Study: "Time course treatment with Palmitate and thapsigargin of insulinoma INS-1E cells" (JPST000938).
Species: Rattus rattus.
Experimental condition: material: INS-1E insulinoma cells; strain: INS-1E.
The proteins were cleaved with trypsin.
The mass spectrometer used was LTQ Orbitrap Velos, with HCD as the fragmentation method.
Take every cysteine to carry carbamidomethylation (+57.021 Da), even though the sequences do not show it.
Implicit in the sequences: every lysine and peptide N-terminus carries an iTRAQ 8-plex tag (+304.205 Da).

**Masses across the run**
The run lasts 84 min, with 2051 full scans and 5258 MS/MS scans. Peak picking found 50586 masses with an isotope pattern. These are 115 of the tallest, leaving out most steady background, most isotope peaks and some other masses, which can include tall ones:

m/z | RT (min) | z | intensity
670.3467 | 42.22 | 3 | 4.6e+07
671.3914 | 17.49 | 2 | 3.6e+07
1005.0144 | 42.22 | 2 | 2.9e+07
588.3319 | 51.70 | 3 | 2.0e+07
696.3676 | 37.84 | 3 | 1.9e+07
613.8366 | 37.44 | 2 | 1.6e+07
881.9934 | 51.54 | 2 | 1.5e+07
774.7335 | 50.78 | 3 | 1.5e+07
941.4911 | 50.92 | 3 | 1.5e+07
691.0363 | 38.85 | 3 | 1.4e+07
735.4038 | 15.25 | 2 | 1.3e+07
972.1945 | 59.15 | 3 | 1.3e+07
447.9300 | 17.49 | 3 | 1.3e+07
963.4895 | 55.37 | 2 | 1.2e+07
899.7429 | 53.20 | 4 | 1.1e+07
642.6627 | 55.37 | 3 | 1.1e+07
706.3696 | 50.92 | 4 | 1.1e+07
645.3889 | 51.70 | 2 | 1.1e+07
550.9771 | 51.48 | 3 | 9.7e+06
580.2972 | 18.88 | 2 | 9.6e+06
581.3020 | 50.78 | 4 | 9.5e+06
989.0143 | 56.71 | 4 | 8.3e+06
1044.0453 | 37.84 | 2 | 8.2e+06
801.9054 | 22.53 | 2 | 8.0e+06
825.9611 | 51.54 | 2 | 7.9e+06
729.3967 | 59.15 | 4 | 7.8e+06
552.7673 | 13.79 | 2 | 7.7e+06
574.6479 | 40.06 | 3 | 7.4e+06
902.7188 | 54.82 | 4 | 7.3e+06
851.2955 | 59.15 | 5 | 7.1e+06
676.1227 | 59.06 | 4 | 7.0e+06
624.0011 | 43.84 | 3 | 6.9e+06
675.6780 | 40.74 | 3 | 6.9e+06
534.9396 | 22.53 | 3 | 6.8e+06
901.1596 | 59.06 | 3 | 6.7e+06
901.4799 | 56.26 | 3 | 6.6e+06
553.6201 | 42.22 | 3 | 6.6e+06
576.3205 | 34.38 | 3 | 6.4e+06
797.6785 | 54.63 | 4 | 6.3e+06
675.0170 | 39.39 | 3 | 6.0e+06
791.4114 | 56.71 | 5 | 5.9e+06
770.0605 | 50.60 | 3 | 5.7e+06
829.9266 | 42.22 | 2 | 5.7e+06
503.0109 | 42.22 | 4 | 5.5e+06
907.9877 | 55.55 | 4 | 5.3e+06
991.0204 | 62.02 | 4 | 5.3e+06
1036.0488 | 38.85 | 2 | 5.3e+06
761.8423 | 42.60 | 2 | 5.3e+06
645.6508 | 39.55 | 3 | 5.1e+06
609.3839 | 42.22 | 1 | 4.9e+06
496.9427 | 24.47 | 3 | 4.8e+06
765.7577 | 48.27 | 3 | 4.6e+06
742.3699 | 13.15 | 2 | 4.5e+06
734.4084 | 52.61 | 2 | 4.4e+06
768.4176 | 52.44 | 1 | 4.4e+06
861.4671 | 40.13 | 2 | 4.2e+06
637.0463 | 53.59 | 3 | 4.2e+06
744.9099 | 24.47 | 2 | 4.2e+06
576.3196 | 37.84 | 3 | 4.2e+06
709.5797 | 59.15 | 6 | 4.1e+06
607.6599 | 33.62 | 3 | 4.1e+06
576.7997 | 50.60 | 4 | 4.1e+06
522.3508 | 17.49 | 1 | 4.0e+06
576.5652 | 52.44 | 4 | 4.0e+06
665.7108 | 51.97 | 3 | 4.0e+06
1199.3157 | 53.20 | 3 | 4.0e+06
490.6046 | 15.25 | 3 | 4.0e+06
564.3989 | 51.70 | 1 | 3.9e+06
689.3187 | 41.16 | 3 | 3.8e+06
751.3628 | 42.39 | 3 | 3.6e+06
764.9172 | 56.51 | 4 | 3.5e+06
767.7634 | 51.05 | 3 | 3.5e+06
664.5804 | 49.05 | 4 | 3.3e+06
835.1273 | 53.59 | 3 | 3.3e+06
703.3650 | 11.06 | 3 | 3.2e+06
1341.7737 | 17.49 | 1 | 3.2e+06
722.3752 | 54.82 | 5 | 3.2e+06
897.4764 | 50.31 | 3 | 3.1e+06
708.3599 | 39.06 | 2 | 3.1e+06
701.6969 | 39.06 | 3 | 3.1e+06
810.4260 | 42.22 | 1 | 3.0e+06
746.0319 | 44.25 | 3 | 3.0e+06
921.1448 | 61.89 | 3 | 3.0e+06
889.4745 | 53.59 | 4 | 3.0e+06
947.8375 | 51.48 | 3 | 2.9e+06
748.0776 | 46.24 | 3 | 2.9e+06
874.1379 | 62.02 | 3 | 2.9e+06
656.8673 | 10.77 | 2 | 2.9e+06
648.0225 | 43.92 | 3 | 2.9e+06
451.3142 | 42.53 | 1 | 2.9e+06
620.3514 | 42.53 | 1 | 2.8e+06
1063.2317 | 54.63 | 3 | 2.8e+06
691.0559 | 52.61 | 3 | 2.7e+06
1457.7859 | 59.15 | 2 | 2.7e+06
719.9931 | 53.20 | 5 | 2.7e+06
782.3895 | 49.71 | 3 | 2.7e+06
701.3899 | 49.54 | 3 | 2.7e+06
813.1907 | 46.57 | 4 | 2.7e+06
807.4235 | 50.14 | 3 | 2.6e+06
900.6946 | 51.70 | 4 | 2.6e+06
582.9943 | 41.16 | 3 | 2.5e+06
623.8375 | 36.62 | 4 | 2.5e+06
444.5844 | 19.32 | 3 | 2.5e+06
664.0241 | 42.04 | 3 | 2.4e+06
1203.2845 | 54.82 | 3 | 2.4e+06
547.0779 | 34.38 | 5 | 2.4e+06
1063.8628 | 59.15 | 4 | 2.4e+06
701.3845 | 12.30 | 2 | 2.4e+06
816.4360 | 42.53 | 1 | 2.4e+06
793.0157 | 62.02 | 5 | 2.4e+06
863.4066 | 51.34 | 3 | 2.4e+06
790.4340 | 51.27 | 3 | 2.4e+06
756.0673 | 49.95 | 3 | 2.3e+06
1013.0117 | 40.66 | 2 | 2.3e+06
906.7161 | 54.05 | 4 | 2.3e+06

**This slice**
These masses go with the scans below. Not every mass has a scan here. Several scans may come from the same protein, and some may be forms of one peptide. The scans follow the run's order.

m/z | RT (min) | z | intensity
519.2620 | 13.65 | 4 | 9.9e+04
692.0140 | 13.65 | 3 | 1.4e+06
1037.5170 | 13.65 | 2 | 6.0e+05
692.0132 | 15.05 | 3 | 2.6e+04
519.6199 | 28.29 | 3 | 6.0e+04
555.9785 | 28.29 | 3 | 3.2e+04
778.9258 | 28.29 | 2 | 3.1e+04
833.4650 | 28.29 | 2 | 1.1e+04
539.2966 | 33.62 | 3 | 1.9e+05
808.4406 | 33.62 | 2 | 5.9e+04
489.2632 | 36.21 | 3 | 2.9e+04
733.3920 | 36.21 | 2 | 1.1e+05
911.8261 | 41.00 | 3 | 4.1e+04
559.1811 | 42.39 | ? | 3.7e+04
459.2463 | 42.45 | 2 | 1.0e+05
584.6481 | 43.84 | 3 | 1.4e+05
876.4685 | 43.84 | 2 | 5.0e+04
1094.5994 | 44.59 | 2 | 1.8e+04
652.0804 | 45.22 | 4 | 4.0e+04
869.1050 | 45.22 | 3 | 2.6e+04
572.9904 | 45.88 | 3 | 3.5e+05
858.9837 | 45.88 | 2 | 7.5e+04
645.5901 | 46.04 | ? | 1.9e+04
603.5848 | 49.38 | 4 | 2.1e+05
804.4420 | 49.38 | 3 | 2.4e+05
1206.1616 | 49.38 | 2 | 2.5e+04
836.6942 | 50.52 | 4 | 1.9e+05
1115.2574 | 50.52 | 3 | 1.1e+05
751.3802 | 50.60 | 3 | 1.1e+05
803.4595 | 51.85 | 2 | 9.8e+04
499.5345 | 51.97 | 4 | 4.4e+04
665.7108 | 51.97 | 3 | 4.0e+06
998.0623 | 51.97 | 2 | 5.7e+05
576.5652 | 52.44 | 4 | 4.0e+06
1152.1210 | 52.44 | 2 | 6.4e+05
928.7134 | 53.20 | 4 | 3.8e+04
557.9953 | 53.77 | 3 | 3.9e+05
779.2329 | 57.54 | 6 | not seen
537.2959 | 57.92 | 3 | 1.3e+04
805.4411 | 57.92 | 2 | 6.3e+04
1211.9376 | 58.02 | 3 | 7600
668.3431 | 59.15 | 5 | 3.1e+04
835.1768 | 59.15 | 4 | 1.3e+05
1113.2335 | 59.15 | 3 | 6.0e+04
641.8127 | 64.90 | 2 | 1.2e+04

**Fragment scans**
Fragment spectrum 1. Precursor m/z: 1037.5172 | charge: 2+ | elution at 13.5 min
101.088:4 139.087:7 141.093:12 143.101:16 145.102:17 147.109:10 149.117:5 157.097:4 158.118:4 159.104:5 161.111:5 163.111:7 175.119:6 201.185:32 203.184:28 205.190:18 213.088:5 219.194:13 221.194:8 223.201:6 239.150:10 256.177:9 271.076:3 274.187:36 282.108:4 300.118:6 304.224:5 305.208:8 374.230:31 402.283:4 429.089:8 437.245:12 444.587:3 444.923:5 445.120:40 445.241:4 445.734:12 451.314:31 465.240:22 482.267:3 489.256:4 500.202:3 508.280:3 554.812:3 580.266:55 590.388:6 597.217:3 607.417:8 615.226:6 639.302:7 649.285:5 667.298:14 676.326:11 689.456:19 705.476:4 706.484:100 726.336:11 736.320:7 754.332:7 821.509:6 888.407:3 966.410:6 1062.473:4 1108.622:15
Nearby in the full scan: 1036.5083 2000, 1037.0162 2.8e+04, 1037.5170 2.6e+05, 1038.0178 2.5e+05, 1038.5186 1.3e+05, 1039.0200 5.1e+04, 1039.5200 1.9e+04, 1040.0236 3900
First choice: CDSSPDSAEDVRK
P(correct): 0.99
Source protein: Alpha-2-HS-glycoprotein (AHSG, P12763, Bos taurus), a common contaminant
Fragment assignments: 451.31 (y1); 607.42 (y2); 706.48 (y3); 821.51 (y4); 1108.62 (y7); 554.81 (y7^2); 465.24 (b1); 580.27 (b2); 667.30 (b3); 754.33 (b4); 966.41 (b6); 590.39 (y2-NH3); 689.46 (y3-NH3); 649.29 (b3-H2O); 736.32 (b4-H2O); 437.25 (a1); 639.30 (a3); 726.34 (a4); 213.09 (int. PD); 256.18 (int. VR); 282.11 (int. SPD-H2O); 300.12 (int. SPD); 500.20 (int. PDSAE); 615.23 (int. PDSAED); 305.21 (whole tag)

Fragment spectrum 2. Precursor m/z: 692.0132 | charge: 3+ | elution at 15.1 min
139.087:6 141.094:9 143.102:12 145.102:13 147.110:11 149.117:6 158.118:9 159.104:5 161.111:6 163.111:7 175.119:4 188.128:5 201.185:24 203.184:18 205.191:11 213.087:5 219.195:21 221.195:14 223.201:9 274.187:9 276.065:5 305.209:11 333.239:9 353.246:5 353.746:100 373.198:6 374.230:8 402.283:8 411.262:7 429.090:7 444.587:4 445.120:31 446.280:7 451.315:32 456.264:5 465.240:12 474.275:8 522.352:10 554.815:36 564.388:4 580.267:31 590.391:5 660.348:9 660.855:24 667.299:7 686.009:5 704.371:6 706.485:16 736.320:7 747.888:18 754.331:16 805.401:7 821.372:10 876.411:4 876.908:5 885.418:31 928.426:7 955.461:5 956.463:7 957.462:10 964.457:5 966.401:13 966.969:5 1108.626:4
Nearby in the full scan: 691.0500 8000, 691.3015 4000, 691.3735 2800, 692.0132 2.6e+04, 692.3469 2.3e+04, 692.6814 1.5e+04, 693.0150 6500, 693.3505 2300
Same neutral mass as scan 1, in a different charge state, but 2 min later. The peaks in common include scan 1's b2, b3, b4, b6, y1, y3, y7 and y7^2.
First choice: CDSSPDSAEDVRK
P(correct): 0.99
Source protein: Alpha-2-HS-glycoprotein (AHSG, P12763, Bos taurus), a common contaminant
Fragment assignments: 451.32 (y1); 706.49 (y3); 353.75 (y3^2); 411.26 (y4^2); 1108.63 (y7); 554.82 (y7^2); 660.86 (y9^2); 704.37 (y10^2); 747.89 (y11^2); 805.40 (y12^2); 465.24 (b1); 580.27 (b2); 667.30 (b3); 754.33 (b4); 966.40 (b6); 590.39 (y2-NH3); 736.32 (b4-H2O); 686.01 (parent-H2O^3); 213.09 (int. PD); 305.21 (whole tag)

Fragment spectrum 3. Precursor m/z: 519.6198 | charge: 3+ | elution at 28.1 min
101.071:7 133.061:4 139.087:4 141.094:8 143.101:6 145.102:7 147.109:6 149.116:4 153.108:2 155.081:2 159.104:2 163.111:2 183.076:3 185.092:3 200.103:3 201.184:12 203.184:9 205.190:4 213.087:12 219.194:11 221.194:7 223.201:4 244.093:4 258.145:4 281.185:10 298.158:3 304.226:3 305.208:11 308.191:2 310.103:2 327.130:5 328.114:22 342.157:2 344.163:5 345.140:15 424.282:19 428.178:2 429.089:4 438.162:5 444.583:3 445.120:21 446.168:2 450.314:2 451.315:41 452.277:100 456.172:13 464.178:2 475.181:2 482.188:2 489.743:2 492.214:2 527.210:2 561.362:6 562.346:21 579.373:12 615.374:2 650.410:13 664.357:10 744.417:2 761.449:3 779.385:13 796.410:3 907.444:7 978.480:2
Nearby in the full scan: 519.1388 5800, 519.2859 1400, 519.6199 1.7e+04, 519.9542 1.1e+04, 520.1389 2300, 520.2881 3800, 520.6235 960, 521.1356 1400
First choice: FPDDQAQK
P(correct): 0.99
Source protein: Golgin subfamily A member 4 (Golga4, Q5U4E6, Rattus norvegicus)
Fragment assignments: 451.32 (y1); 579.37 (y2); 650.41 (y3); 452.28 (b1); 664.36 (b3); 779.39 (b4); 907.44 (b5); 978.48 (b6); 561.36 (y2-H2O); 562.35 (y2-NH3); 761.45 (y4-NH3); 424.28 (a1); 185.09 (int. PD-CO); 200.10 (int. QA); 213.09 (int. PD); 244.09 (int. DQ); 328.11 (int. PDD); 456.17 (int. PDDQ); 527.21 (int. PDDQA); 101.07 (imm. Q); 305.21 (whole tag)

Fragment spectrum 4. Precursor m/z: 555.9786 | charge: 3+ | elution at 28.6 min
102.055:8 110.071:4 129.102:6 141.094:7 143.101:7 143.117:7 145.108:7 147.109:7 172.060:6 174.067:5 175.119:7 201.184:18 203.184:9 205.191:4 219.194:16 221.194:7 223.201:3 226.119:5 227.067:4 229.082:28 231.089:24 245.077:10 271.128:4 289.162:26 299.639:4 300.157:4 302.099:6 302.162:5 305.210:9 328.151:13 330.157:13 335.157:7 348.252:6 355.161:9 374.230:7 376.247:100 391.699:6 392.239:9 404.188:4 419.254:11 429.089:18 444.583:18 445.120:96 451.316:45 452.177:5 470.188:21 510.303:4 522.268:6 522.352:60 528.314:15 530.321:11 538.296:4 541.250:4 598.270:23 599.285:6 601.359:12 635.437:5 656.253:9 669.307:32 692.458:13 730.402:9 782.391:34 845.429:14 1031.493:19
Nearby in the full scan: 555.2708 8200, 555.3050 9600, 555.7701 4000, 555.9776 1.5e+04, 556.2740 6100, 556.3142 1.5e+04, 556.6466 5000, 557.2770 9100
First choice: APGAEDEGLAK
P(correct): 0.98
Source protein: Similar to WD repeat domain 53 (Predicted), isoform CRA_a (Wdr53, A6IRS7, Rattus norvegicus)
Fragment assignments: 451.32 (y1); 522.35 (y2); 635.44 (y3); 692.46 (y4); 376.25 (b1); 530.32 (b3); 601.36 (b4); 730.40 (b5); 845.43 (b6); 1031.49 (b8); 348.25 (a1); 226.12 (int. PGA); 300.16 (int. EGL); 302.10 (int. DEG); 355.16 (int. PGAE); 470.19 (int. PGAED); 102.06 (imm. E); 305.21 (whole tag)

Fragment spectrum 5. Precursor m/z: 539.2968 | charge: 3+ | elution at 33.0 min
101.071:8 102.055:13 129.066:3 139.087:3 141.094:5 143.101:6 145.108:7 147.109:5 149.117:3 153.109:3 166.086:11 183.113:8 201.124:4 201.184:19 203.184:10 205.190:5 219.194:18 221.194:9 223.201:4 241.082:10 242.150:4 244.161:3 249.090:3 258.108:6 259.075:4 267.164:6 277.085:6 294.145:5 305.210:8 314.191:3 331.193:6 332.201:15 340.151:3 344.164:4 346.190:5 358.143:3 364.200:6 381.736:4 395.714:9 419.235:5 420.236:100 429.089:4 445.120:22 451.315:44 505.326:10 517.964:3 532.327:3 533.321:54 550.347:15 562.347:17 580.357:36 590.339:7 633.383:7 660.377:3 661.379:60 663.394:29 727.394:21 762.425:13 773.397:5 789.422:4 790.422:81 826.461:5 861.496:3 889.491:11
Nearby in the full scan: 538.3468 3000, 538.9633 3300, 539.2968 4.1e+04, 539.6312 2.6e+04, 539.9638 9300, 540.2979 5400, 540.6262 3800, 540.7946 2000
First choice: DLQEVM[+15.9949]EK
P(correct): 0.98
Source protein: mRNA export factor GLE1 (Gle1, Q4KLN4, Rattus norvegicus)
Fragment assignments: 451.32 (y1); 580.36 (y2); 727.39 (y3); 364.20 (y3^2); 826.46 (y4); 420.24 (b1); 533.32 (b2); 661.38 (b3); 790.42 (b4); 889.49 (b5); 562.35 (y2-H2O); 663.39 (y3-CH4SO); 332.20 (y3-CH4SO^2); 773.40 (b4-NH3); 505.33 (a2); 633.38 (a3); 762.43 (a4); 861.50 (a5); 517.96 (parent-CH4SO^3); 242.15 (int. LQ); 249.09 (int. M[+15.9949]E-CO); 258.11 (int. QE); 259.08 (int. M[+15.9949]E-H2O); 277.09 (int. M[+15.9949]E); 101.07 (imm. Q); 102.06 (imm. E); 305.21 (whole tag)

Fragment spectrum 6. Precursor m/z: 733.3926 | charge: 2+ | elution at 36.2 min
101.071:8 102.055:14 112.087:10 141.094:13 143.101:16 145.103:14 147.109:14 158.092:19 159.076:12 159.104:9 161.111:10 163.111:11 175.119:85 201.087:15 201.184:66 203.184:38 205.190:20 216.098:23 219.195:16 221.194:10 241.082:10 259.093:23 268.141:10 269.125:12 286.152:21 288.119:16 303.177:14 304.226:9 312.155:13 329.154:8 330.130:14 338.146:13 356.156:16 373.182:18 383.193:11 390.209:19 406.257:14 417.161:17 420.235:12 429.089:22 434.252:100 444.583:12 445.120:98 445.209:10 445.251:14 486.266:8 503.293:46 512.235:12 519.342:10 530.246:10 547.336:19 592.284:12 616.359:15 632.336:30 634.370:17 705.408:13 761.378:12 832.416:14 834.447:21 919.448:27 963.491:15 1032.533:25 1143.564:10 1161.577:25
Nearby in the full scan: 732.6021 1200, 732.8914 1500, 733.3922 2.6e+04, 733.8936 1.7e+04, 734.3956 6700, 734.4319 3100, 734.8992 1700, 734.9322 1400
First choice: ELSAEELSQR
P(correct): 0.99
Source protein: Eukaryotic translation initiation factor 4 gamma, 3 (Eif4g3, A0A8I6A378, Rattus norvegicus)
Fragment assignments: 175.12 (y1); 303.18 (y2); 390.21 (y3); 503.29 (y4); 632.34 (y5); 761.38 (y6); 832.42 (y7); 919.45 (y8); 1032.53 (y9); 434.25 (b1); 547.34 (b2); 634.37 (b3); 705.41 (b4); 834.45 (b5); 963.49 (b6); 158.09 (y1-NH3); 286.15 (y2-NH3); 373.18 (y3-NH3); 486.27 (y4-NH3); 616.36 (b3-H2O); 406.26 (a1); 519.34 (a2); 159.08 (int. SA); 201.09 (int. AE); 216.10 (int. SQ); 241.08 (int. EE-H2O); 259.09 (int. EE); 288.12 (int. SAE); 330.13 (int. AEE); 417.16 (int. SAEE); 101.07 (imm. Q); 102.06 (imm. E); 112.09 (imm. R-NH3)

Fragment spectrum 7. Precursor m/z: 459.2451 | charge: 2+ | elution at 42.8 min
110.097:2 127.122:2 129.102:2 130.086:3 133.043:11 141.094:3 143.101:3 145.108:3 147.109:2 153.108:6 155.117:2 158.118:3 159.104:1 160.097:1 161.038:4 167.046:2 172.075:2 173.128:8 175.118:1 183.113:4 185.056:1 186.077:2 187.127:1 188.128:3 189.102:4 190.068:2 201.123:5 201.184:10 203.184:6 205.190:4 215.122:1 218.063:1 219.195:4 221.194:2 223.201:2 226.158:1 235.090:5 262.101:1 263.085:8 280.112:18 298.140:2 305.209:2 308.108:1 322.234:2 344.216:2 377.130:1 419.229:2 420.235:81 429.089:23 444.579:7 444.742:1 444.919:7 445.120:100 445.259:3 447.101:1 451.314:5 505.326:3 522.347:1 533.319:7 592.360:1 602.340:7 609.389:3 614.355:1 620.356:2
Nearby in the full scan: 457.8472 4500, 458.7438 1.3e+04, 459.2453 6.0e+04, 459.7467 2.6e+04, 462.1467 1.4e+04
First choice: unknown

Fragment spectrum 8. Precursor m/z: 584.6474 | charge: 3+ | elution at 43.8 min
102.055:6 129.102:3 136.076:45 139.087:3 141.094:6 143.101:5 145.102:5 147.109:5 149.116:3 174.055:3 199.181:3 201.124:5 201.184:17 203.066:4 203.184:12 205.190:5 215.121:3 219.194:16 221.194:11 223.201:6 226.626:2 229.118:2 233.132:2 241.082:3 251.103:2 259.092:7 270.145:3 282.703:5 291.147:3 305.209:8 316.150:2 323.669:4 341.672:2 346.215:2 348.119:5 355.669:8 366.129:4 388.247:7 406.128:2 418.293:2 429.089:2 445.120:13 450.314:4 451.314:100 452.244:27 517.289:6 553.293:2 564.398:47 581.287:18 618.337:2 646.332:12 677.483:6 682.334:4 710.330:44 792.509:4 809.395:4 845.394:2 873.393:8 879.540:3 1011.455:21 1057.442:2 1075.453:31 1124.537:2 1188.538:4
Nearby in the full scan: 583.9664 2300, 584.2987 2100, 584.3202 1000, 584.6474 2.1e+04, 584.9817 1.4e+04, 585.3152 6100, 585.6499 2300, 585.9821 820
First choice: M[+15.9949]EEYSDLLK
P(correct): 0.99
Source protein: Nesprin-2 (Syne2, A0A8I5ZNW6, Rattus norvegicus)
Fragment assignments: 451.31 (y1); 564.40 (y2); 282.70 (y2^2); 677.48 (y3); 792.51 (y4); 879.54 (y5); 452.24 (b1); 581.29 (b2); 710.33 (b3); 873.39 (b4); 1075.45 (b6); 1188.54 (b7); 388.25 (y4-NH3^2); 517.29 (b2-CH4SO); 646.33 (b3-CH4SO); 809.40 (b4-CH4SO); 1011.46 (b6-CH4SO); 1057.44 (b6-H2O); 1124.54 (b7-CH4SO); 553.29 (a2); 682.33 (a3); 845.39 (a4); 201.12 (int. DL-CO); 203.07 (int. SD); 229.12 (int. DL); 241.08 (int. EE-H2O); 251.10 (int. YS); 259.09 (int. EE); 316.15 (int. SDL); 348.12 (int. YSD-H2O); 366.13 (int. YSD); 102.06 (imm. E); 136.08 (imm. Y); 305.21 (whole tag)

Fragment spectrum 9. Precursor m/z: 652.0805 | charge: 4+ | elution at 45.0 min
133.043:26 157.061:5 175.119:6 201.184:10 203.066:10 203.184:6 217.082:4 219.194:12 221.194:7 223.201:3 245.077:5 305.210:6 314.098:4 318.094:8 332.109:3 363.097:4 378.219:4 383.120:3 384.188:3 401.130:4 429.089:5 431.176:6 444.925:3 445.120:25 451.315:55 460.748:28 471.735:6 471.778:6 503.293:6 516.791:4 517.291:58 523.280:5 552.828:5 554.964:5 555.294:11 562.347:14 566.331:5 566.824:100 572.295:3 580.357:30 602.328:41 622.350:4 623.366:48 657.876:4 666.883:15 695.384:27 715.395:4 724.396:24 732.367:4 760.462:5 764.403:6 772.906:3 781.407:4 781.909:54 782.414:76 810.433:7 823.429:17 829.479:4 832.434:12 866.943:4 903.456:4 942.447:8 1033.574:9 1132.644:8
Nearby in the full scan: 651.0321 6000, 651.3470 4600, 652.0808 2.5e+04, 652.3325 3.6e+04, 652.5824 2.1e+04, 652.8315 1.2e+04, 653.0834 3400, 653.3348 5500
First choice: REAVCIVLSDDTCSDEK
P(correct): 0.99
Source protein: Transitional endoplasmic reticulum ATPase (Vcp, P46462, Rattus norvegicus)
Fragment assignments: 451.32 (y1); 580.36 (y2); 695.38 (y3); 782.41 (y4); 942.45 (y5); 760.46 (b4); 460.75 (b5^2); 1033.57 (b6); 517.29 (b6^2); 1132.64 (b7); 566.82 (b7^2); 623.37 (b8^2); 666.88 (b9^2); 724.40 (b10^2); 781.91 (b11^2); 832.43 (b12^2); 562.35 (y2-H2O); 764.40 (y4-H2O); 903.46 (b5-NH3); 657.88 (b9-H2O^2); 715.40 (b10-H2O^2); 772.91 (b11-H2O^2); 823.43 (b12-H2O^2); 203.07 (int. SD); 217.08 (int. DT); 245.08 (int. DE); 314.10 (int. DDT-H2O); 318.09 (int. SDD); 332.11 (int. DDT); 363.10 (int. CSD); 431.18 (int. LSDD); 133.04 (imm. C(cam)); 305.21 (whole tag)

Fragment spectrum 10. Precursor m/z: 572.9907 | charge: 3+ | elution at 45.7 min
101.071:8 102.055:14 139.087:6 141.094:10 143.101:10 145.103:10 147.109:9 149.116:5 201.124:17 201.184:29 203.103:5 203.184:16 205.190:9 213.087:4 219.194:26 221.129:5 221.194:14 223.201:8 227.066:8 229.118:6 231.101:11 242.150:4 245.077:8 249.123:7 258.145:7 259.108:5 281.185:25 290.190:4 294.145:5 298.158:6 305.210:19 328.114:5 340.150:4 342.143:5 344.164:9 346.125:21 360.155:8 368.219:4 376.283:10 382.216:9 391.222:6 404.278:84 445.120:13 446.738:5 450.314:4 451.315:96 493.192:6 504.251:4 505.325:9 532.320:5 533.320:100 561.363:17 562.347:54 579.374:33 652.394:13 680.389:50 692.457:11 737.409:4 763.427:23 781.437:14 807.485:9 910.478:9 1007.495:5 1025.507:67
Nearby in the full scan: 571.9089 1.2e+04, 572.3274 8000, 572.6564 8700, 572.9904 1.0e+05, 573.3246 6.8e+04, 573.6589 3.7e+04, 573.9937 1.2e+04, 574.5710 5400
First choice: VEFTEDLQK
P(correct): 0.99
Source protein: URI1, prefoldin-like chaperone (Uri1, A0ABK0M3M5, Rattus norvegicus)
Fragment assignments: 451.32 (y1); 579.37 (y2); 290.19 (y2^2); 692.46 (y3); 807.49 (y4); 404.28 (b1); 533.32 (b2); 680.39 (b3); 781.44 (b4); 910.48 (b5); 1025.51 (b6); 561.36 (y2-H2O); 562.35 (y2-NH3); 763.43 (b4-H2O); 1007.50 (b6-H2O); 376.28 (a1); 505.33 (a2); 652.39 (a3); 201.12 (int. DL-CO); 203.10 (int. TE-CO); 213.09 (int. TE-H2O); 221.13 (int. FT-CO); 227.07 (int. ED-H2O); 229.12 (int. DL); 231.10 (int. TE); 242.15 (int. LQ); 245.08 (int. ED); 249.12 (int. FT); 328.11 (int. TED-H2O); 346.13 (int. TED); 493.19 (int. FTED); 101.07 (imm. Q); 102.06 (imm. E); 305.21 (whole tag)

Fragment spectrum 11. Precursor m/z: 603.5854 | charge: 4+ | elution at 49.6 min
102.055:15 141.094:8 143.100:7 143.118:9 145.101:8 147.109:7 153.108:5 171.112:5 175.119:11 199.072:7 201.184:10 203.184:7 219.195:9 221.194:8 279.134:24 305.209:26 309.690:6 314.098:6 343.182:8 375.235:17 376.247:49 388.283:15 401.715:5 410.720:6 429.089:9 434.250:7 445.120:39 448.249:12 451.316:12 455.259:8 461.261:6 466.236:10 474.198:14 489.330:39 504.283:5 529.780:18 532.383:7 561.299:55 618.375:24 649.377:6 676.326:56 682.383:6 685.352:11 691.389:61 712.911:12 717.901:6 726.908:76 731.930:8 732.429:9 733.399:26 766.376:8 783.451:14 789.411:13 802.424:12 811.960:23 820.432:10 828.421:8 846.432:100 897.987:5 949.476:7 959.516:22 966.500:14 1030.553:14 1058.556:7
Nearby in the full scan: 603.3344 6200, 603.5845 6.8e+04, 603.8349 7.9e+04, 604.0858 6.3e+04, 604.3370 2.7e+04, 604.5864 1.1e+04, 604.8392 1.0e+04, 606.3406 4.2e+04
First choice: ALEDSEKALGLDGESIR
P(correct): 0.99
Source protein: Zinc finger CCCH-type containing 7B (Zc3h7b, A0ABK0L6W0, Rattus norvegicus)
Fragment assignments: 175.12 (y1); 375.24 (y3); 504.28 (y4); 561.30 (y5); 676.33 (y6); 789.41 (y7); 846.43 (y8); 959.52 (y9); 1030.55 (y10); 731.93 (y11^2); 376.25 (b1); 489.33 (b2); 618.38 (b3); 733.40 (b4); 820.43 (b5); 949.48 (b6); 691.39 (b7^2); 726.91 (b8^2); 783.45 (b9^2); 811.96 (b10^2); 828.42 (y8-H2O); 802.42 (b5-H2O); 682.38 (b7-H2O^2); 717.90 (b8-H2O^2); 143.12 (int. LG-CO); 171.11 (int. LG); 649.38 (int. SEK); 102.06 (imm. E); 305.21 (whole tag); 732.43 (y11^2 13C)

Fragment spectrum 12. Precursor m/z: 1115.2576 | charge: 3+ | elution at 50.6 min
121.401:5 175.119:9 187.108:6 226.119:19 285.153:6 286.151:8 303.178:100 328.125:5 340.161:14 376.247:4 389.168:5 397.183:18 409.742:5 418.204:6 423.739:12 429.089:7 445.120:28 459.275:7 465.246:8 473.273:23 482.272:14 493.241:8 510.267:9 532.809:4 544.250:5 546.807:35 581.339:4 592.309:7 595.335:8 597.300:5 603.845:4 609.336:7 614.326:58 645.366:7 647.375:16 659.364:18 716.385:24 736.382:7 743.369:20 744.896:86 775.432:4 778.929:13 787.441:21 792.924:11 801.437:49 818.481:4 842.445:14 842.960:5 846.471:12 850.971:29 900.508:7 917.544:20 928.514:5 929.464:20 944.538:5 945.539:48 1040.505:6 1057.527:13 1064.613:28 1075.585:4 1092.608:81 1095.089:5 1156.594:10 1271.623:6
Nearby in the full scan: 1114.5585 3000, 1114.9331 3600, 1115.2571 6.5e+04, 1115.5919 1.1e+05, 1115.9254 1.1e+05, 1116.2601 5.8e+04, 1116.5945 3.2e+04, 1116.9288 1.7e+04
First choice: ARDQAVFPQNGLVVSSVDVQSVEPVDQR
P(correct): 0.99
Source protein: Major vault protein (Mvp, Q62667, Rattus norvegicus)
Fragment assignments: 175.12 (y1); 303.18 (y2); 418.20 (y3); 614.33 (y5); 743.37 (y6); 842.45 (y7); 929.46 (y8); 1057.53 (y9); 1156.59 (y10); 1271.62 (y11); 376.25 (b1); 647.38 (b3); 775.43 (b4); 846.47 (b5); 423.74 (b5^2); 945.54 (b6); 473.27 (b6^2); 1092.61 (b7); 546.81 (b7^2); 595.34 (b8^2); 659.36 (b9^2); 716.39 (b10^2); 744.90 (b11^2); 801.44 (b12^2); 850.97 (b13^2); 900.51 (b14^2); 286.15 (y2-NH3); 597.30 (y5-NH3); 1040.51 (y9-NH3); 1075.59 (b7-NH3); 736.38 (b11-NH3^2); 792.92 (b12-NH3^2); 818.48 (a5); 917.54 (a6); 1064.61 (a7); 187.11 (int. VS); 226.12 (int. PQ); 285.15 (int. NGL); 340.16 (int. PQN); 389.17 (int. SSVD); 397.18 (int. PQNG); 510.27 (int. PQNGL); 609.34 (int. PQNGLV)

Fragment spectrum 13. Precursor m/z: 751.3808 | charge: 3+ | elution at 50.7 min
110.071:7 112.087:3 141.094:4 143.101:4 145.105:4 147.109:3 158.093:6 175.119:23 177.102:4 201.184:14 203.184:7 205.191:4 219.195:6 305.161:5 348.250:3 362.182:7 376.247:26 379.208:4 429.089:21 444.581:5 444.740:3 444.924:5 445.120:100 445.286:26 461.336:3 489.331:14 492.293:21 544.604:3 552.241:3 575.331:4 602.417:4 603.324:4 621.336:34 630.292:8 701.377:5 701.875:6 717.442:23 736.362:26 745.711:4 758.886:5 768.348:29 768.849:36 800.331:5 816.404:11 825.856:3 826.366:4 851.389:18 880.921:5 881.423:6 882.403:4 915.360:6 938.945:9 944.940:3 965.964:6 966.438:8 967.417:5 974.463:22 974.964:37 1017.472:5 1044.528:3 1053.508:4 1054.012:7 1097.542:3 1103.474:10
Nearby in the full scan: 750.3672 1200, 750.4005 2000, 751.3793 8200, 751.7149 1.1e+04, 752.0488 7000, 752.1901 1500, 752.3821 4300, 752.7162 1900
First choice: ALLDFERHDDDELGFR
P(correct): 0.99
Source protein: Small G protein signaling modulator 3 (Sgsm3, Q6P6R7, Rattus norvegicus)
Fragment assignments: 175.12 (y1); 379.21 (y3); 492.29 (y4); 621.34 (y5); 736.36 (y6); 851.39 (y7); 1103.47 (y9); 552.24 (y9^2); 630.29 (y10^2); 768.35 (y12^2); 825.86 (y13^2); 882.40 (y14^2); 938.95 (y15^2); 376.25 (b1); 489.33 (b2); 602.42 (b3); 717.44 (b4); 575.33 (b7^2); 701.38 (b9^2); 758.89 (b10^2); 816.40 (b11^2); 880.92 (b12^2); 965.96 (b14^2); 158.09 (y1-NH3); 305.16 (y2-NH3); 362.18 (y3-NH3); 603.32 (y5-H2O); 348.25 (a1); 461.34 (a2); 745.71 (parent-NH3^3); 110.07 (imm. H); 112.09 (imm. R-NH3); 701.88 (b9^2 13C); 768.85 (y12^2 13C); 826.37 (y13^2 13C); 881.42 (b12^2 13C)

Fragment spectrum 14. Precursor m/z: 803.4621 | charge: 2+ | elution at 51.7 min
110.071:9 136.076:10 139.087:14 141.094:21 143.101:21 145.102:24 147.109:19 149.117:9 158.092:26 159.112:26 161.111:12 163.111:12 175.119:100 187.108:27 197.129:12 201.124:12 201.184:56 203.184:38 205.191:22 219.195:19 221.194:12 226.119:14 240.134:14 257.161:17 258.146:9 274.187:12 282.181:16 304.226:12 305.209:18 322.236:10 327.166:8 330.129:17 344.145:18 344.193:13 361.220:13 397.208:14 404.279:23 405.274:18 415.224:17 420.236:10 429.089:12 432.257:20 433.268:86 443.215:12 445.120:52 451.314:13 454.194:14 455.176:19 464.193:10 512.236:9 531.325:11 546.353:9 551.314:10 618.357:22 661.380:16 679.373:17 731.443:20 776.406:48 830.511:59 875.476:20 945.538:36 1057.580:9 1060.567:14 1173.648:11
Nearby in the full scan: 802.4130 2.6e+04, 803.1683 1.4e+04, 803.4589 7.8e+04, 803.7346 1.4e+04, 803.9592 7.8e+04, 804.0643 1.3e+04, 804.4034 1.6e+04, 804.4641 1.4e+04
First choice: QIDDVLSVASVR
P(correct): 0.99
Source protein: Aldo-keto reductase family 1 member A1 (Akr1a1, P51635, Rattus norvegicus)
Fragment assignments: 175.12 (y1); 274.19 (y2); 361.22 (y3); 432.26 (y4); 531.33 (y5); 618.36 (y6); 731.44 (y7); 830.51 (y8); 945.54 (y9); 1060.57 (y10); 1173.65 (y11); 433.27 (b1); 546.35 (b2); 661.38 (b3); 776.41 (b4); 875.48 (b5); 158.09 (y1-NH3); 257.16 (y2-NH3); 344.19 (y3-NH3); 1057.58 (b7-H2O); 405.27 (a1); 159.11 (int. SV-CO); 187.11 (int. SV); 201.12 (int. LS); 240.13 (int. SVA-H2O); 258.15 (int. SVA); 330.13 (int. DDV); 344.15 (int. IDD); 415.22 (int. DVLS); 443.22 (int. IDDV); 305.21 (whole tag)

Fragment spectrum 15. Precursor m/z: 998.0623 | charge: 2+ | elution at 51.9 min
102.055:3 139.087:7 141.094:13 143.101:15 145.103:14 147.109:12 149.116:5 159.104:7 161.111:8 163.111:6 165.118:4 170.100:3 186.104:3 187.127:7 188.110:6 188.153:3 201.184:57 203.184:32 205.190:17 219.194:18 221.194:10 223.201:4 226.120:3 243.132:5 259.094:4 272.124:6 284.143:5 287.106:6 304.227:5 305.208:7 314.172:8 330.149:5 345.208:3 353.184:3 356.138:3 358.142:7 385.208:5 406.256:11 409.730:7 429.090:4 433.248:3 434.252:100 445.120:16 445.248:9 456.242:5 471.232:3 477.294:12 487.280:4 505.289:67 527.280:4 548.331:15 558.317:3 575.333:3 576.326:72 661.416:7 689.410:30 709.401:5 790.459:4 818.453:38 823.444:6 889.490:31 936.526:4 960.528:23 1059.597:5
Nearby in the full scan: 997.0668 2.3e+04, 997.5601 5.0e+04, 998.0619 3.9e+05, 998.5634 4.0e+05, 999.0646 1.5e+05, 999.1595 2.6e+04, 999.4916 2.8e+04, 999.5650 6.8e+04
First choice: EAALEAAVLNKEE
P(correct): 0.99
Source protein: Family with sequence similarity 120 member A (Fam120a, D4AB03, Rattus norvegicus)
Fragment assignments: 709.40 (y3); 823.44 (y4); 936.53 (y5); 434.25 (b1); 505.29 (b2); 576.33 (b3); 689.41 (b4); 818.45 (b5); 889.49 (b6); 960.53 (b7); 1059.60 (b8); 259.09 (y2-H2O); 487.28 (b2-H2O); 558.32 (b3-H2O); 406.26 (a1); 477.29 (a2); 548.33 (a3); 661.42 (a4); 790.46 (a5); 243.13 (int. LE); 272.12 (int. EAA); 314.17 (int. ALE); 385.21 (int. AALE); 102.06 (imm. E); 305.21 (whole tag)

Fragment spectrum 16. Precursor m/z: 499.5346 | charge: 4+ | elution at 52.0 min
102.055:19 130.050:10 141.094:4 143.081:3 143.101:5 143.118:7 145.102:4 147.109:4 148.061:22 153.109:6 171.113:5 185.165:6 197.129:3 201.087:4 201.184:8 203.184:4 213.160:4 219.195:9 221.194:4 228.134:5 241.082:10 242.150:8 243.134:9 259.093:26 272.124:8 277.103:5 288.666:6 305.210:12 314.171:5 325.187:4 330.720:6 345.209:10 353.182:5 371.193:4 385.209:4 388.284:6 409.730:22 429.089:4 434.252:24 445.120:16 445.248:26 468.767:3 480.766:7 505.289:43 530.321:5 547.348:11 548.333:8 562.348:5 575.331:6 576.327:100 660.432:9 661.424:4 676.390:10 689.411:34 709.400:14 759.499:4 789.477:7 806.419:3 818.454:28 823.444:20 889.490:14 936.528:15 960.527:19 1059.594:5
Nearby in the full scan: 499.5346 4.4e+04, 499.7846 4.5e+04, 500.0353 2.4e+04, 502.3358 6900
The same neutral mass as scan 15, at another charge and at about the same time. Recurring here: that scan's b4, b5, b6, b7, b8, y3, y4 and y5.
First choice: EAALEAAVLNKEE
P(correct): 0.99
Source protein: Family with sequence similarity 120 member A (Fam120a, D4AB03, Rattus norvegicus)
Fragment assignments: 148.06 (y1); 277.10 (y2); 709.40 (y3); 823.44 (y4); 936.53 (y5); 468.77 (y5^2); 434.25 (b1); 505.29 (b2); 576.33 (b3); 689.41 (b4); 818.45 (b5); 889.49 (b6); 960.53 (b7); 1059.59 (b8); 130.05 (y1-H2O); 259.09 (y2-H2O); 806.42 (y4-NH3); 548.33 (a3); 661.42 (a4); 143.08 (int. AA); 143.12 (int. AV-CO); 171.11 (int. AV); 185.17 (int. VL-CO); 201.09 (int. EA); 213.16 (int. VL); 228.13 (int. LN); 242.15 (int. AAV); 243.13 (int. LE); 272.12 (int. EAA); 314.17 (int. ALE); 371.19 (int. EAAV); 385.21 (int. AALE); 547.35 (int. NK); 562.35 (int. KE); 660.43 (int. LNK); 676.39 (int. NKE); 759.50 (int. VLNK); 789.48 (int. LNKE); 102.06 (imm. E); 305.21 (whole tag)

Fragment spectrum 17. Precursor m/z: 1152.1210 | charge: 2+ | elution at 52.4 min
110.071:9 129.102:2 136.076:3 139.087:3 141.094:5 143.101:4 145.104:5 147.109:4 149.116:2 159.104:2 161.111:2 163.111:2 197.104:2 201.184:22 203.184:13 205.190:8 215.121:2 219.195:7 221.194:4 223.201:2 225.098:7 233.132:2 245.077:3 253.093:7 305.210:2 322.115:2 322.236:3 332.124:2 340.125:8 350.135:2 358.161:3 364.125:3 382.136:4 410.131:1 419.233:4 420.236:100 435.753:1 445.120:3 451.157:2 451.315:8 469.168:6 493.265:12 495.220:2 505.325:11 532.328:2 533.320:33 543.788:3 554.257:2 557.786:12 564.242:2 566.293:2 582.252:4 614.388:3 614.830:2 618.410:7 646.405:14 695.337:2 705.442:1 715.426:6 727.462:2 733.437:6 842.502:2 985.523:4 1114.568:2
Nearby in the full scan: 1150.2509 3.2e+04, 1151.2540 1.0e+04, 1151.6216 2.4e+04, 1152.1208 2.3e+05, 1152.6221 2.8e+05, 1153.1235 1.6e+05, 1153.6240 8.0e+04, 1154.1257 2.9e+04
First choice: DLISHDELFSDIYK
P(correct): 0.99
Source protein: Translationally-controlled tumor protein (Tpt1, P63029, Rattus norvegicus)
Fragment assignments: 451.32 (y1); 614.39 (y2); 727.46 (y3); 420.24 (b1); 533.32 (b2); 646.41 (b3); 733.44 (b4); 985.52 (b6); 1114.57 (b7); 557.79 (b7^2); 715.43 (b4-H2O); 505.33 (a2); 618.41 (a3); 705.44 (a4); 197.10 (int. SH-CO); 225.10 (int. SH); 245.08 (int. DE); 253.09 (int. HD); 322.12 (int. SHD-H2O); 332.12 (int. FSD-H2O); 340.13 (int. SHD); 350.14 (int. FSD); 358.16 (int. DEL); 364.13 (int. HDE-H2O); 382.14 (int. HDE); 469.17 (int. SHDE); 495.22 (int. HDEL); 110.07 (imm. H); 136.08 (imm. Y); 305.21 (whole tag)

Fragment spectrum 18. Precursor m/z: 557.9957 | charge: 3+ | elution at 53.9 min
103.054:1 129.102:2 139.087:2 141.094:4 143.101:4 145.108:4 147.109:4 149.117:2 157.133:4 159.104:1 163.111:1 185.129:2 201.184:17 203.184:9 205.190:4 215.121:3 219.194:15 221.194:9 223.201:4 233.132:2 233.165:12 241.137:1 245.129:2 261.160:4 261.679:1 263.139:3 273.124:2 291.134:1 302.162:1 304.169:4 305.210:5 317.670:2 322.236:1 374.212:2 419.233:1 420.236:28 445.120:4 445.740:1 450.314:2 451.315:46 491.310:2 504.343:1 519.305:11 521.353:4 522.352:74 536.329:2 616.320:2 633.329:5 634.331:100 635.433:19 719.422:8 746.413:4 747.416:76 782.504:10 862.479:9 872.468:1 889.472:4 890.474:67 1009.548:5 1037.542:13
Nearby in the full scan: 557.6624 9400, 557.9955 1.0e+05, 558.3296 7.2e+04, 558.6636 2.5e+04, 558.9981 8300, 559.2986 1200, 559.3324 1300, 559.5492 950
First choice: TVAGRLHVEVMR
P(correct): 0.60
Other contenders: QRQSRMEK selected as M+1 (0.05)
The evidence is split between these peptides.
Source protein: a variant or close relative of Kinesin family member 13B (Kif13b, A0ABK0LK29, Rattus norvegicus), if the peptide is right
Fragment assignments, assuming the first: 633.33 (y5); 616.32 (y5-NH3); 305.21 (whole tag)

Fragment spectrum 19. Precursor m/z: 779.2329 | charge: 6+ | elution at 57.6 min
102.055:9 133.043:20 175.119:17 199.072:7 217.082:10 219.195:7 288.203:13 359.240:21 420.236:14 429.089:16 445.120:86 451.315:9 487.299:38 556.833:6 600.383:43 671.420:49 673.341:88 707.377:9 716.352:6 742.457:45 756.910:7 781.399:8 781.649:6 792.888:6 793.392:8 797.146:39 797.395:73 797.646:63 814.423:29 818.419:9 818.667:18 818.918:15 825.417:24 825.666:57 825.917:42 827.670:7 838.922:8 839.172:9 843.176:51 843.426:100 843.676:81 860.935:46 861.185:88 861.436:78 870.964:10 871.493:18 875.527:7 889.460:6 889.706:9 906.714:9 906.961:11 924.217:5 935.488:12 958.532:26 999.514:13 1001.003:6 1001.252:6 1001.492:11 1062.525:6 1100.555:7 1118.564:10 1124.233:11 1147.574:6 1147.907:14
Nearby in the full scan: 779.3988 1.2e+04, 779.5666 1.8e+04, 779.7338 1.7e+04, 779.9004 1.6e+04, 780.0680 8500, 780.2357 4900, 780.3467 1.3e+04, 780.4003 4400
First choice: NM[+15.9949]KLADDVDLEQVANETHGHVGADLAALCSEAALQAIR
P(correct): 0.90
Source protein: Transitional endoplasmic reticulum ATPase (Vcp, P46462, Rattus norvegicus)
Fragment assignments: 175.12 (y1); 288.20 (y2); 359.24 (y3); 487.30 (y4); 600.38 (y5); 671.42 (y6); 742.46 (y7); 871.49 (y8); 958.53 (y9); 1118.56 (y10); 797.40 (y23^3); 1100.56 (y10-H2O); 102.06 (imm. E); 133.04 (imm. C(cam))

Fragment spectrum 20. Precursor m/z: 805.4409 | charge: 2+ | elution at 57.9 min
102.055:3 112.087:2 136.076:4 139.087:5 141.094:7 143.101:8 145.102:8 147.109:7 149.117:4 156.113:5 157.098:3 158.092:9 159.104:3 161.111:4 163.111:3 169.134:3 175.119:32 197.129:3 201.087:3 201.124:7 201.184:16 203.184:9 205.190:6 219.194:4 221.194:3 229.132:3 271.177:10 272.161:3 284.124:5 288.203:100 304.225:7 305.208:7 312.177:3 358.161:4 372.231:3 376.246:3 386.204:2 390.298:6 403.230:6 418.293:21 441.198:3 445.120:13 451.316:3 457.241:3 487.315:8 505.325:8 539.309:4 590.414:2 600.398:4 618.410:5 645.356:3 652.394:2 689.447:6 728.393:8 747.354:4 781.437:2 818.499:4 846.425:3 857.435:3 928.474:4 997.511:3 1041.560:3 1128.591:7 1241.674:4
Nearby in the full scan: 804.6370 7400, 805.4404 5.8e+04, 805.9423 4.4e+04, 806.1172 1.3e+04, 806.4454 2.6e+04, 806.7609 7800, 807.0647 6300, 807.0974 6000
First choice: ISLAEM[+15.9949]LEDLR
P(correct): 0.99
Source protein: 60S ribosomal export protein NMD3 (Nmd3, F6PUQ7, Rattus norvegicus)
Fragment assignments: 175.12 (y1); 288.20 (y2); 403.23 (y3); 645.36 (y5); 418.29 (b1); 505.33 (b2); 618.41 (b3); 689.45 (b4); 818.50 (b5); 158.09 (y1-NH3); 271.18 (y2-NH3); 386.20 (y3-NH3); 728.39 (y6-CH4SO); 857.44 (y7-CH4SO); 928.47 (y8-CH4SO); 1041.56 (y9-CH4SO); 1128.59 (y10-CH4SO); 487.32 (b2-H2O); 600.40 (b3-H2O); 390.30 (a1); 590.41 (a3); 201.09 (int. AE); 201.12 (int. SL); 272.16 (int. SLA); 358.16 (int. LED); 102.06 (imm. E); 112.09 (imm. R-NH3); 305.21 (whole tag)

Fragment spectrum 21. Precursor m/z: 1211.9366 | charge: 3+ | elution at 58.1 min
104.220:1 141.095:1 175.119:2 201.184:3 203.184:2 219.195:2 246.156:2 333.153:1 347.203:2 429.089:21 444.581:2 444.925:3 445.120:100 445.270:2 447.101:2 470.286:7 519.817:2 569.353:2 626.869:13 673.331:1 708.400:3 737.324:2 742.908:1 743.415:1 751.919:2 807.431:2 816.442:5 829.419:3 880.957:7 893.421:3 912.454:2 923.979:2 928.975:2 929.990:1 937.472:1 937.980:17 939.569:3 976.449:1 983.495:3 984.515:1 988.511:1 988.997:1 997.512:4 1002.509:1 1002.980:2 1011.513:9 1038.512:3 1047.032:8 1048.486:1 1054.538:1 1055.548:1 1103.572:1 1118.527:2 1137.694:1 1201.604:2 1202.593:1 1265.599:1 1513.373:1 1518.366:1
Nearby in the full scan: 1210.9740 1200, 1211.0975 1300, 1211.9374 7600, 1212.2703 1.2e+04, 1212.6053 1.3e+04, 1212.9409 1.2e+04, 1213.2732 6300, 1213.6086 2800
First choice: SKDVVDYSEENFAIVFAAM[+15.9949]GVNM[+15.9949]ETAR
P(correct): 0.99
Source protein: V-type proton ATPase subunit B, brain isoform (Atp6v1b2, P62815, Rattus norvegicus)
Fragment assignments: 175.12 (y1); 246.16 (y2); 347.20 (y3); 737.32 (y6); 893.42 (y8); 939.57 (b3); 470.29 (b3^2); 519.82 (b4^2); 1137.69 (b5); 569.35 (b5^2); 626.87 (b6^2); 708.40 (b7^2); 751.92 (b8^2); 816.44 (b9^2); 880.96 (b10^2); 937.98 (b11^2); 1011.51 (b12^2); 1047.03 (b13^2); 1103.57 (b14^2); 673.33 (y6-CH4SO); 829.42 (y8-CH4SO); 976.45 (y9-CH4SO); 1118.53 (y11-CH4SO); 1265.60 (y12-CH4SO); 742.91 (b8-H2O^2); 743.42 (b8-NH3^2); 807.43 (b9-H2O^2); 928.98 (b11-H2O^2); 1002.51 (b12-H2O^2); 1038.51 (b13-NH3^2); 333.15 (int. NFA)

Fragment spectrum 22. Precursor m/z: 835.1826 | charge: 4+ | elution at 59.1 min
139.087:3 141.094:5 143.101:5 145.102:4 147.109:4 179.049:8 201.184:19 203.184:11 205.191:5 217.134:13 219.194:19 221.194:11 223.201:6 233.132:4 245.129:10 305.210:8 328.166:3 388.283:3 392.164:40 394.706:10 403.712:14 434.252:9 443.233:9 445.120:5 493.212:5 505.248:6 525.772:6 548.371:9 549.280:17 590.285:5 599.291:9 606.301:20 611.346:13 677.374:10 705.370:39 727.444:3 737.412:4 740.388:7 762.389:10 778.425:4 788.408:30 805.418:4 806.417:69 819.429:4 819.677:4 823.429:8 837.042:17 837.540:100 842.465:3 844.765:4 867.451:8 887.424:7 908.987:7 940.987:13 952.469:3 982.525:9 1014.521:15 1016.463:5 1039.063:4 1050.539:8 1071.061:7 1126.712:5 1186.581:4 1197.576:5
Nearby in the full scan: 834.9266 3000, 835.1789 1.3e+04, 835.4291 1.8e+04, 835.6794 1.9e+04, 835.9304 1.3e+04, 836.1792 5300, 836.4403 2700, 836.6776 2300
First choice: EDGVTPFM[+15.9949]IFFKDGLEM[+15.9949]EKC
P(correct): 0.90
Source protein: Translationally-controlled tumor protein (Tpt1, P63029, Rattus norvegicus)
Fragment assignments: 179.05 (y1); 611.35 (y2); 740.39 (y3); 887.42 (y4); 1016.46 (y5); 1186.58 (y7); 867.45 (y9^2); 940.99 (y10^2); 1014.52 (y11^2); 1071.06 (y12^2); 844.77 (y15^3); 434.25 (b1); 549.28 (b2); 606.30 (b3); 705.37 (b4); 806.42 (b5); 1050.54 (b7); 1197.58 (b8); 823.43 (y4-CH4SO); 952.47 (y5-CH4SO); 908.99 (y10-CH4SO^2); 982.53 (y11-CH4SO^2); 1039.06 (y12-CH4SO^2); 788.41 (b5-H2O); 677.37 (a4); 778.43 (a5); 392.16 (int. PFM[+15.9949]); 493.21 (int. TPFM[+15.9949]); 505.25 (int. PFM[+15.9949]I); 727.44 (int. FFK); 842.47 (int. FFKD); 305.21 (whole tag)

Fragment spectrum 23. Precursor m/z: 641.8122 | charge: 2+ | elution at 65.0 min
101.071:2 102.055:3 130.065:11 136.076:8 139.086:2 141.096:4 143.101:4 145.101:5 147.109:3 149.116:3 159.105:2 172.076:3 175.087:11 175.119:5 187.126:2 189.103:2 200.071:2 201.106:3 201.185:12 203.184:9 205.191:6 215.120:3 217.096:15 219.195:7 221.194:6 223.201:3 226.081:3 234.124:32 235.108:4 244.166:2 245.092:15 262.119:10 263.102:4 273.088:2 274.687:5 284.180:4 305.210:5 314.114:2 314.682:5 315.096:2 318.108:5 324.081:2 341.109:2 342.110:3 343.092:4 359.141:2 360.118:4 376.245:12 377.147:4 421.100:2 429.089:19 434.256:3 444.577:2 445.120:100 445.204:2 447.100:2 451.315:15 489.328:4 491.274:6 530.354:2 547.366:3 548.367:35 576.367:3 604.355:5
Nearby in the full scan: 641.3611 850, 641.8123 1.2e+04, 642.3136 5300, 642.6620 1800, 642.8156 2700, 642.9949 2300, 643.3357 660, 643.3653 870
First choice: no reliable match

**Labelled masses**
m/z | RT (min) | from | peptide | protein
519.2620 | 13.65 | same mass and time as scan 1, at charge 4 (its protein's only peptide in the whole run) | CDSSPDSAEDVRK | AHSG of Bos taurus, a contaminant (rests on one peptide)
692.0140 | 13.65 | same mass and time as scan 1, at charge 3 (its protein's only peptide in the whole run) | CDSSPDSAEDVRK | AHSG of Bos taurus, a contaminant (rests on one peptide)
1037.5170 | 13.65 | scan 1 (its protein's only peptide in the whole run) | CDSSPDSAEDVRK | AHSG of Bos taurus, a contaminant (rests on one peptide)
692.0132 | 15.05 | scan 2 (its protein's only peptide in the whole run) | CDSSPDSAEDVRK | AHSG of Bos taurus, a contaminant (rests on one peptide)
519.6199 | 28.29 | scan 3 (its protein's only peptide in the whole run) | FPDDQAQK | Golga4 (rests on one peptide)
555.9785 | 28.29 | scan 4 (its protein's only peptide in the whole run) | APGAEDEGLAK | Wdr53 (rests on one peptide)
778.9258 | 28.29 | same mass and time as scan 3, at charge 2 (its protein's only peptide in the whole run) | FPDDQAQK | Golga4 (rests on one peptide)
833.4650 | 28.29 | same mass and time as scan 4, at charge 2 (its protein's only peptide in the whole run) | APGAEDEGLAK | Wdr53 (rests on one peptide)
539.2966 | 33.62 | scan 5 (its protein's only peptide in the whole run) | DLQEVM[+15.9949]EK | Gle1 (rests on one peptide)
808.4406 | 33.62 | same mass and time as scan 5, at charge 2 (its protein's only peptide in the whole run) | DLQEVM[+15.9949]EK | Gle1 (rests on one peptide)
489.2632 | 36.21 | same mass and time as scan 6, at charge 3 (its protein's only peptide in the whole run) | ELSAEELSQR | Eif4g3 (rests on one peptide)
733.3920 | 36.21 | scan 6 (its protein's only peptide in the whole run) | ELSAEELSQR | Eif4g3 (rests on one peptide)
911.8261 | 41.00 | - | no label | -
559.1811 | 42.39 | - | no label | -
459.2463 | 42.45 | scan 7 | no label | -
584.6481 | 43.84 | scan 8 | M[+15.9949]EEYSDLLK | Syne2
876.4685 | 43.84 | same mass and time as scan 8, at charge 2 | M[+15.9949]EEYSDLLK | Syne2
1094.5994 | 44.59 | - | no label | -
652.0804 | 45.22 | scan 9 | REAVCIVLSDDTCSDEK | Vcp
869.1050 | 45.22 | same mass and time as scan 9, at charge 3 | REAVCIVLSDDTCSDEK | Vcp
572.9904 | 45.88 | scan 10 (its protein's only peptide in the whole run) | VEFTEDLQK | Uri1 (rests on one peptide)
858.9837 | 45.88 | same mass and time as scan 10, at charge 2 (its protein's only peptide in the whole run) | VEFTEDLQK | Uri1 (rests on one peptide)
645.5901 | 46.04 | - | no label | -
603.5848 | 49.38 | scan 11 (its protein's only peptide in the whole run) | ALEDSEKALGLDGESIR | Zc3h7b (rests on one peptide)
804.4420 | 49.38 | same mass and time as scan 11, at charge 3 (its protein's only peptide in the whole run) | ALEDSEKALGLDGESIR | Zc3h7b (rests on one peptide)
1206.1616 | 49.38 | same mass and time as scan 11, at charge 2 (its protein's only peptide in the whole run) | ALEDSEKALGLDGESIR | Zc3h7b (rests on one peptide)
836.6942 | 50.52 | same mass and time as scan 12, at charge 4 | ARDQAVFPQNGLVVSSVDVQSVEPVDQR | Mvp
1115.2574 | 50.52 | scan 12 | ARDQAVFPQNGLVVSSVDVQSVEPVDQR | Mvp
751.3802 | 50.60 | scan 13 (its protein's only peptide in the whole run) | ALLDFERHDDDELGFR | Sgsm3 (rests on one peptide)
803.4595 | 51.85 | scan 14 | QIDDVLSVASVR | Akr1a1
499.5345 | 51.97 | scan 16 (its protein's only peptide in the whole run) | EAALEAAVLNKEE | Fam120a (rests on one peptide)
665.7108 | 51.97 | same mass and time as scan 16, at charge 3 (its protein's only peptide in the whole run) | EAALEAAVLNKEE | Fam120a (rests on one peptide)
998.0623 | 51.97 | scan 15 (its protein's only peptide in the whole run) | EAALEAAVLNKEE | Fam120a (rests on one peptide)
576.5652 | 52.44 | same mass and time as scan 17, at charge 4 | DLISHDELFSDIYK | Tpt1
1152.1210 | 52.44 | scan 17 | DLISHDELFSDIYK | Tpt1
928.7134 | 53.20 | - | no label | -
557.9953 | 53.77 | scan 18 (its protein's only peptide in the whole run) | TVAGRLHVEVMR (uncertain) | a variant or close relative of Kif13b, if the peptide is right (rests on one peptide)
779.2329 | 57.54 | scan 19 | NM[+15.9949]KLADDVDLEQVANETHGHVGADLAALCSEAALQAIR | Vcp
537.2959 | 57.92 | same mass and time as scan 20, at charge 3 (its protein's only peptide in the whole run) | ISLAEM[+15.9949]LEDLR | Nmd3 (rests on one peptide)
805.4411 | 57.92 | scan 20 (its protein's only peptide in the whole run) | ISLAEM[+15.9949]LEDLR | Nmd3 (rests on one peptide)
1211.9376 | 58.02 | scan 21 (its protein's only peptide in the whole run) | SKDVVDYSEENFAIVFAAM[+15.9949]GVNM[+15.9949]ETAR | Atp6v1b2 (rests on one peptide)
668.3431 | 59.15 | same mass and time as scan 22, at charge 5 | EDGVTPFM[+15.9949]IFFKDGLEM[+15.9949]EKC | Tpt1
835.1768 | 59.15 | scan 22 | EDGVTPFM[+15.9949]IFFKDGLEM[+15.9949]EKC | Tpt1
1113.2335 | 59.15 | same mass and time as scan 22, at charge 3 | EDGVTPFM[+15.9949]IFFKDGLEM[+15.9949]EKC | Tpt1
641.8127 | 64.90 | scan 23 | no label | -

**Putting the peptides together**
- Scans 9 and 19: 2 peptides of Transitional endoplasmic reticulum ATPase (Vcp, P46462, Rattus norvegicus). These scans cover residues 65-81 and 387-424 of its 806 residues.
- Scans 17 and 22: 2 peptides of Translationally-controlled tumor protein (Tpt1, P63029, Rattus norvegicus). These scans cover residues 6-19 and 153-172 of its 172 residues.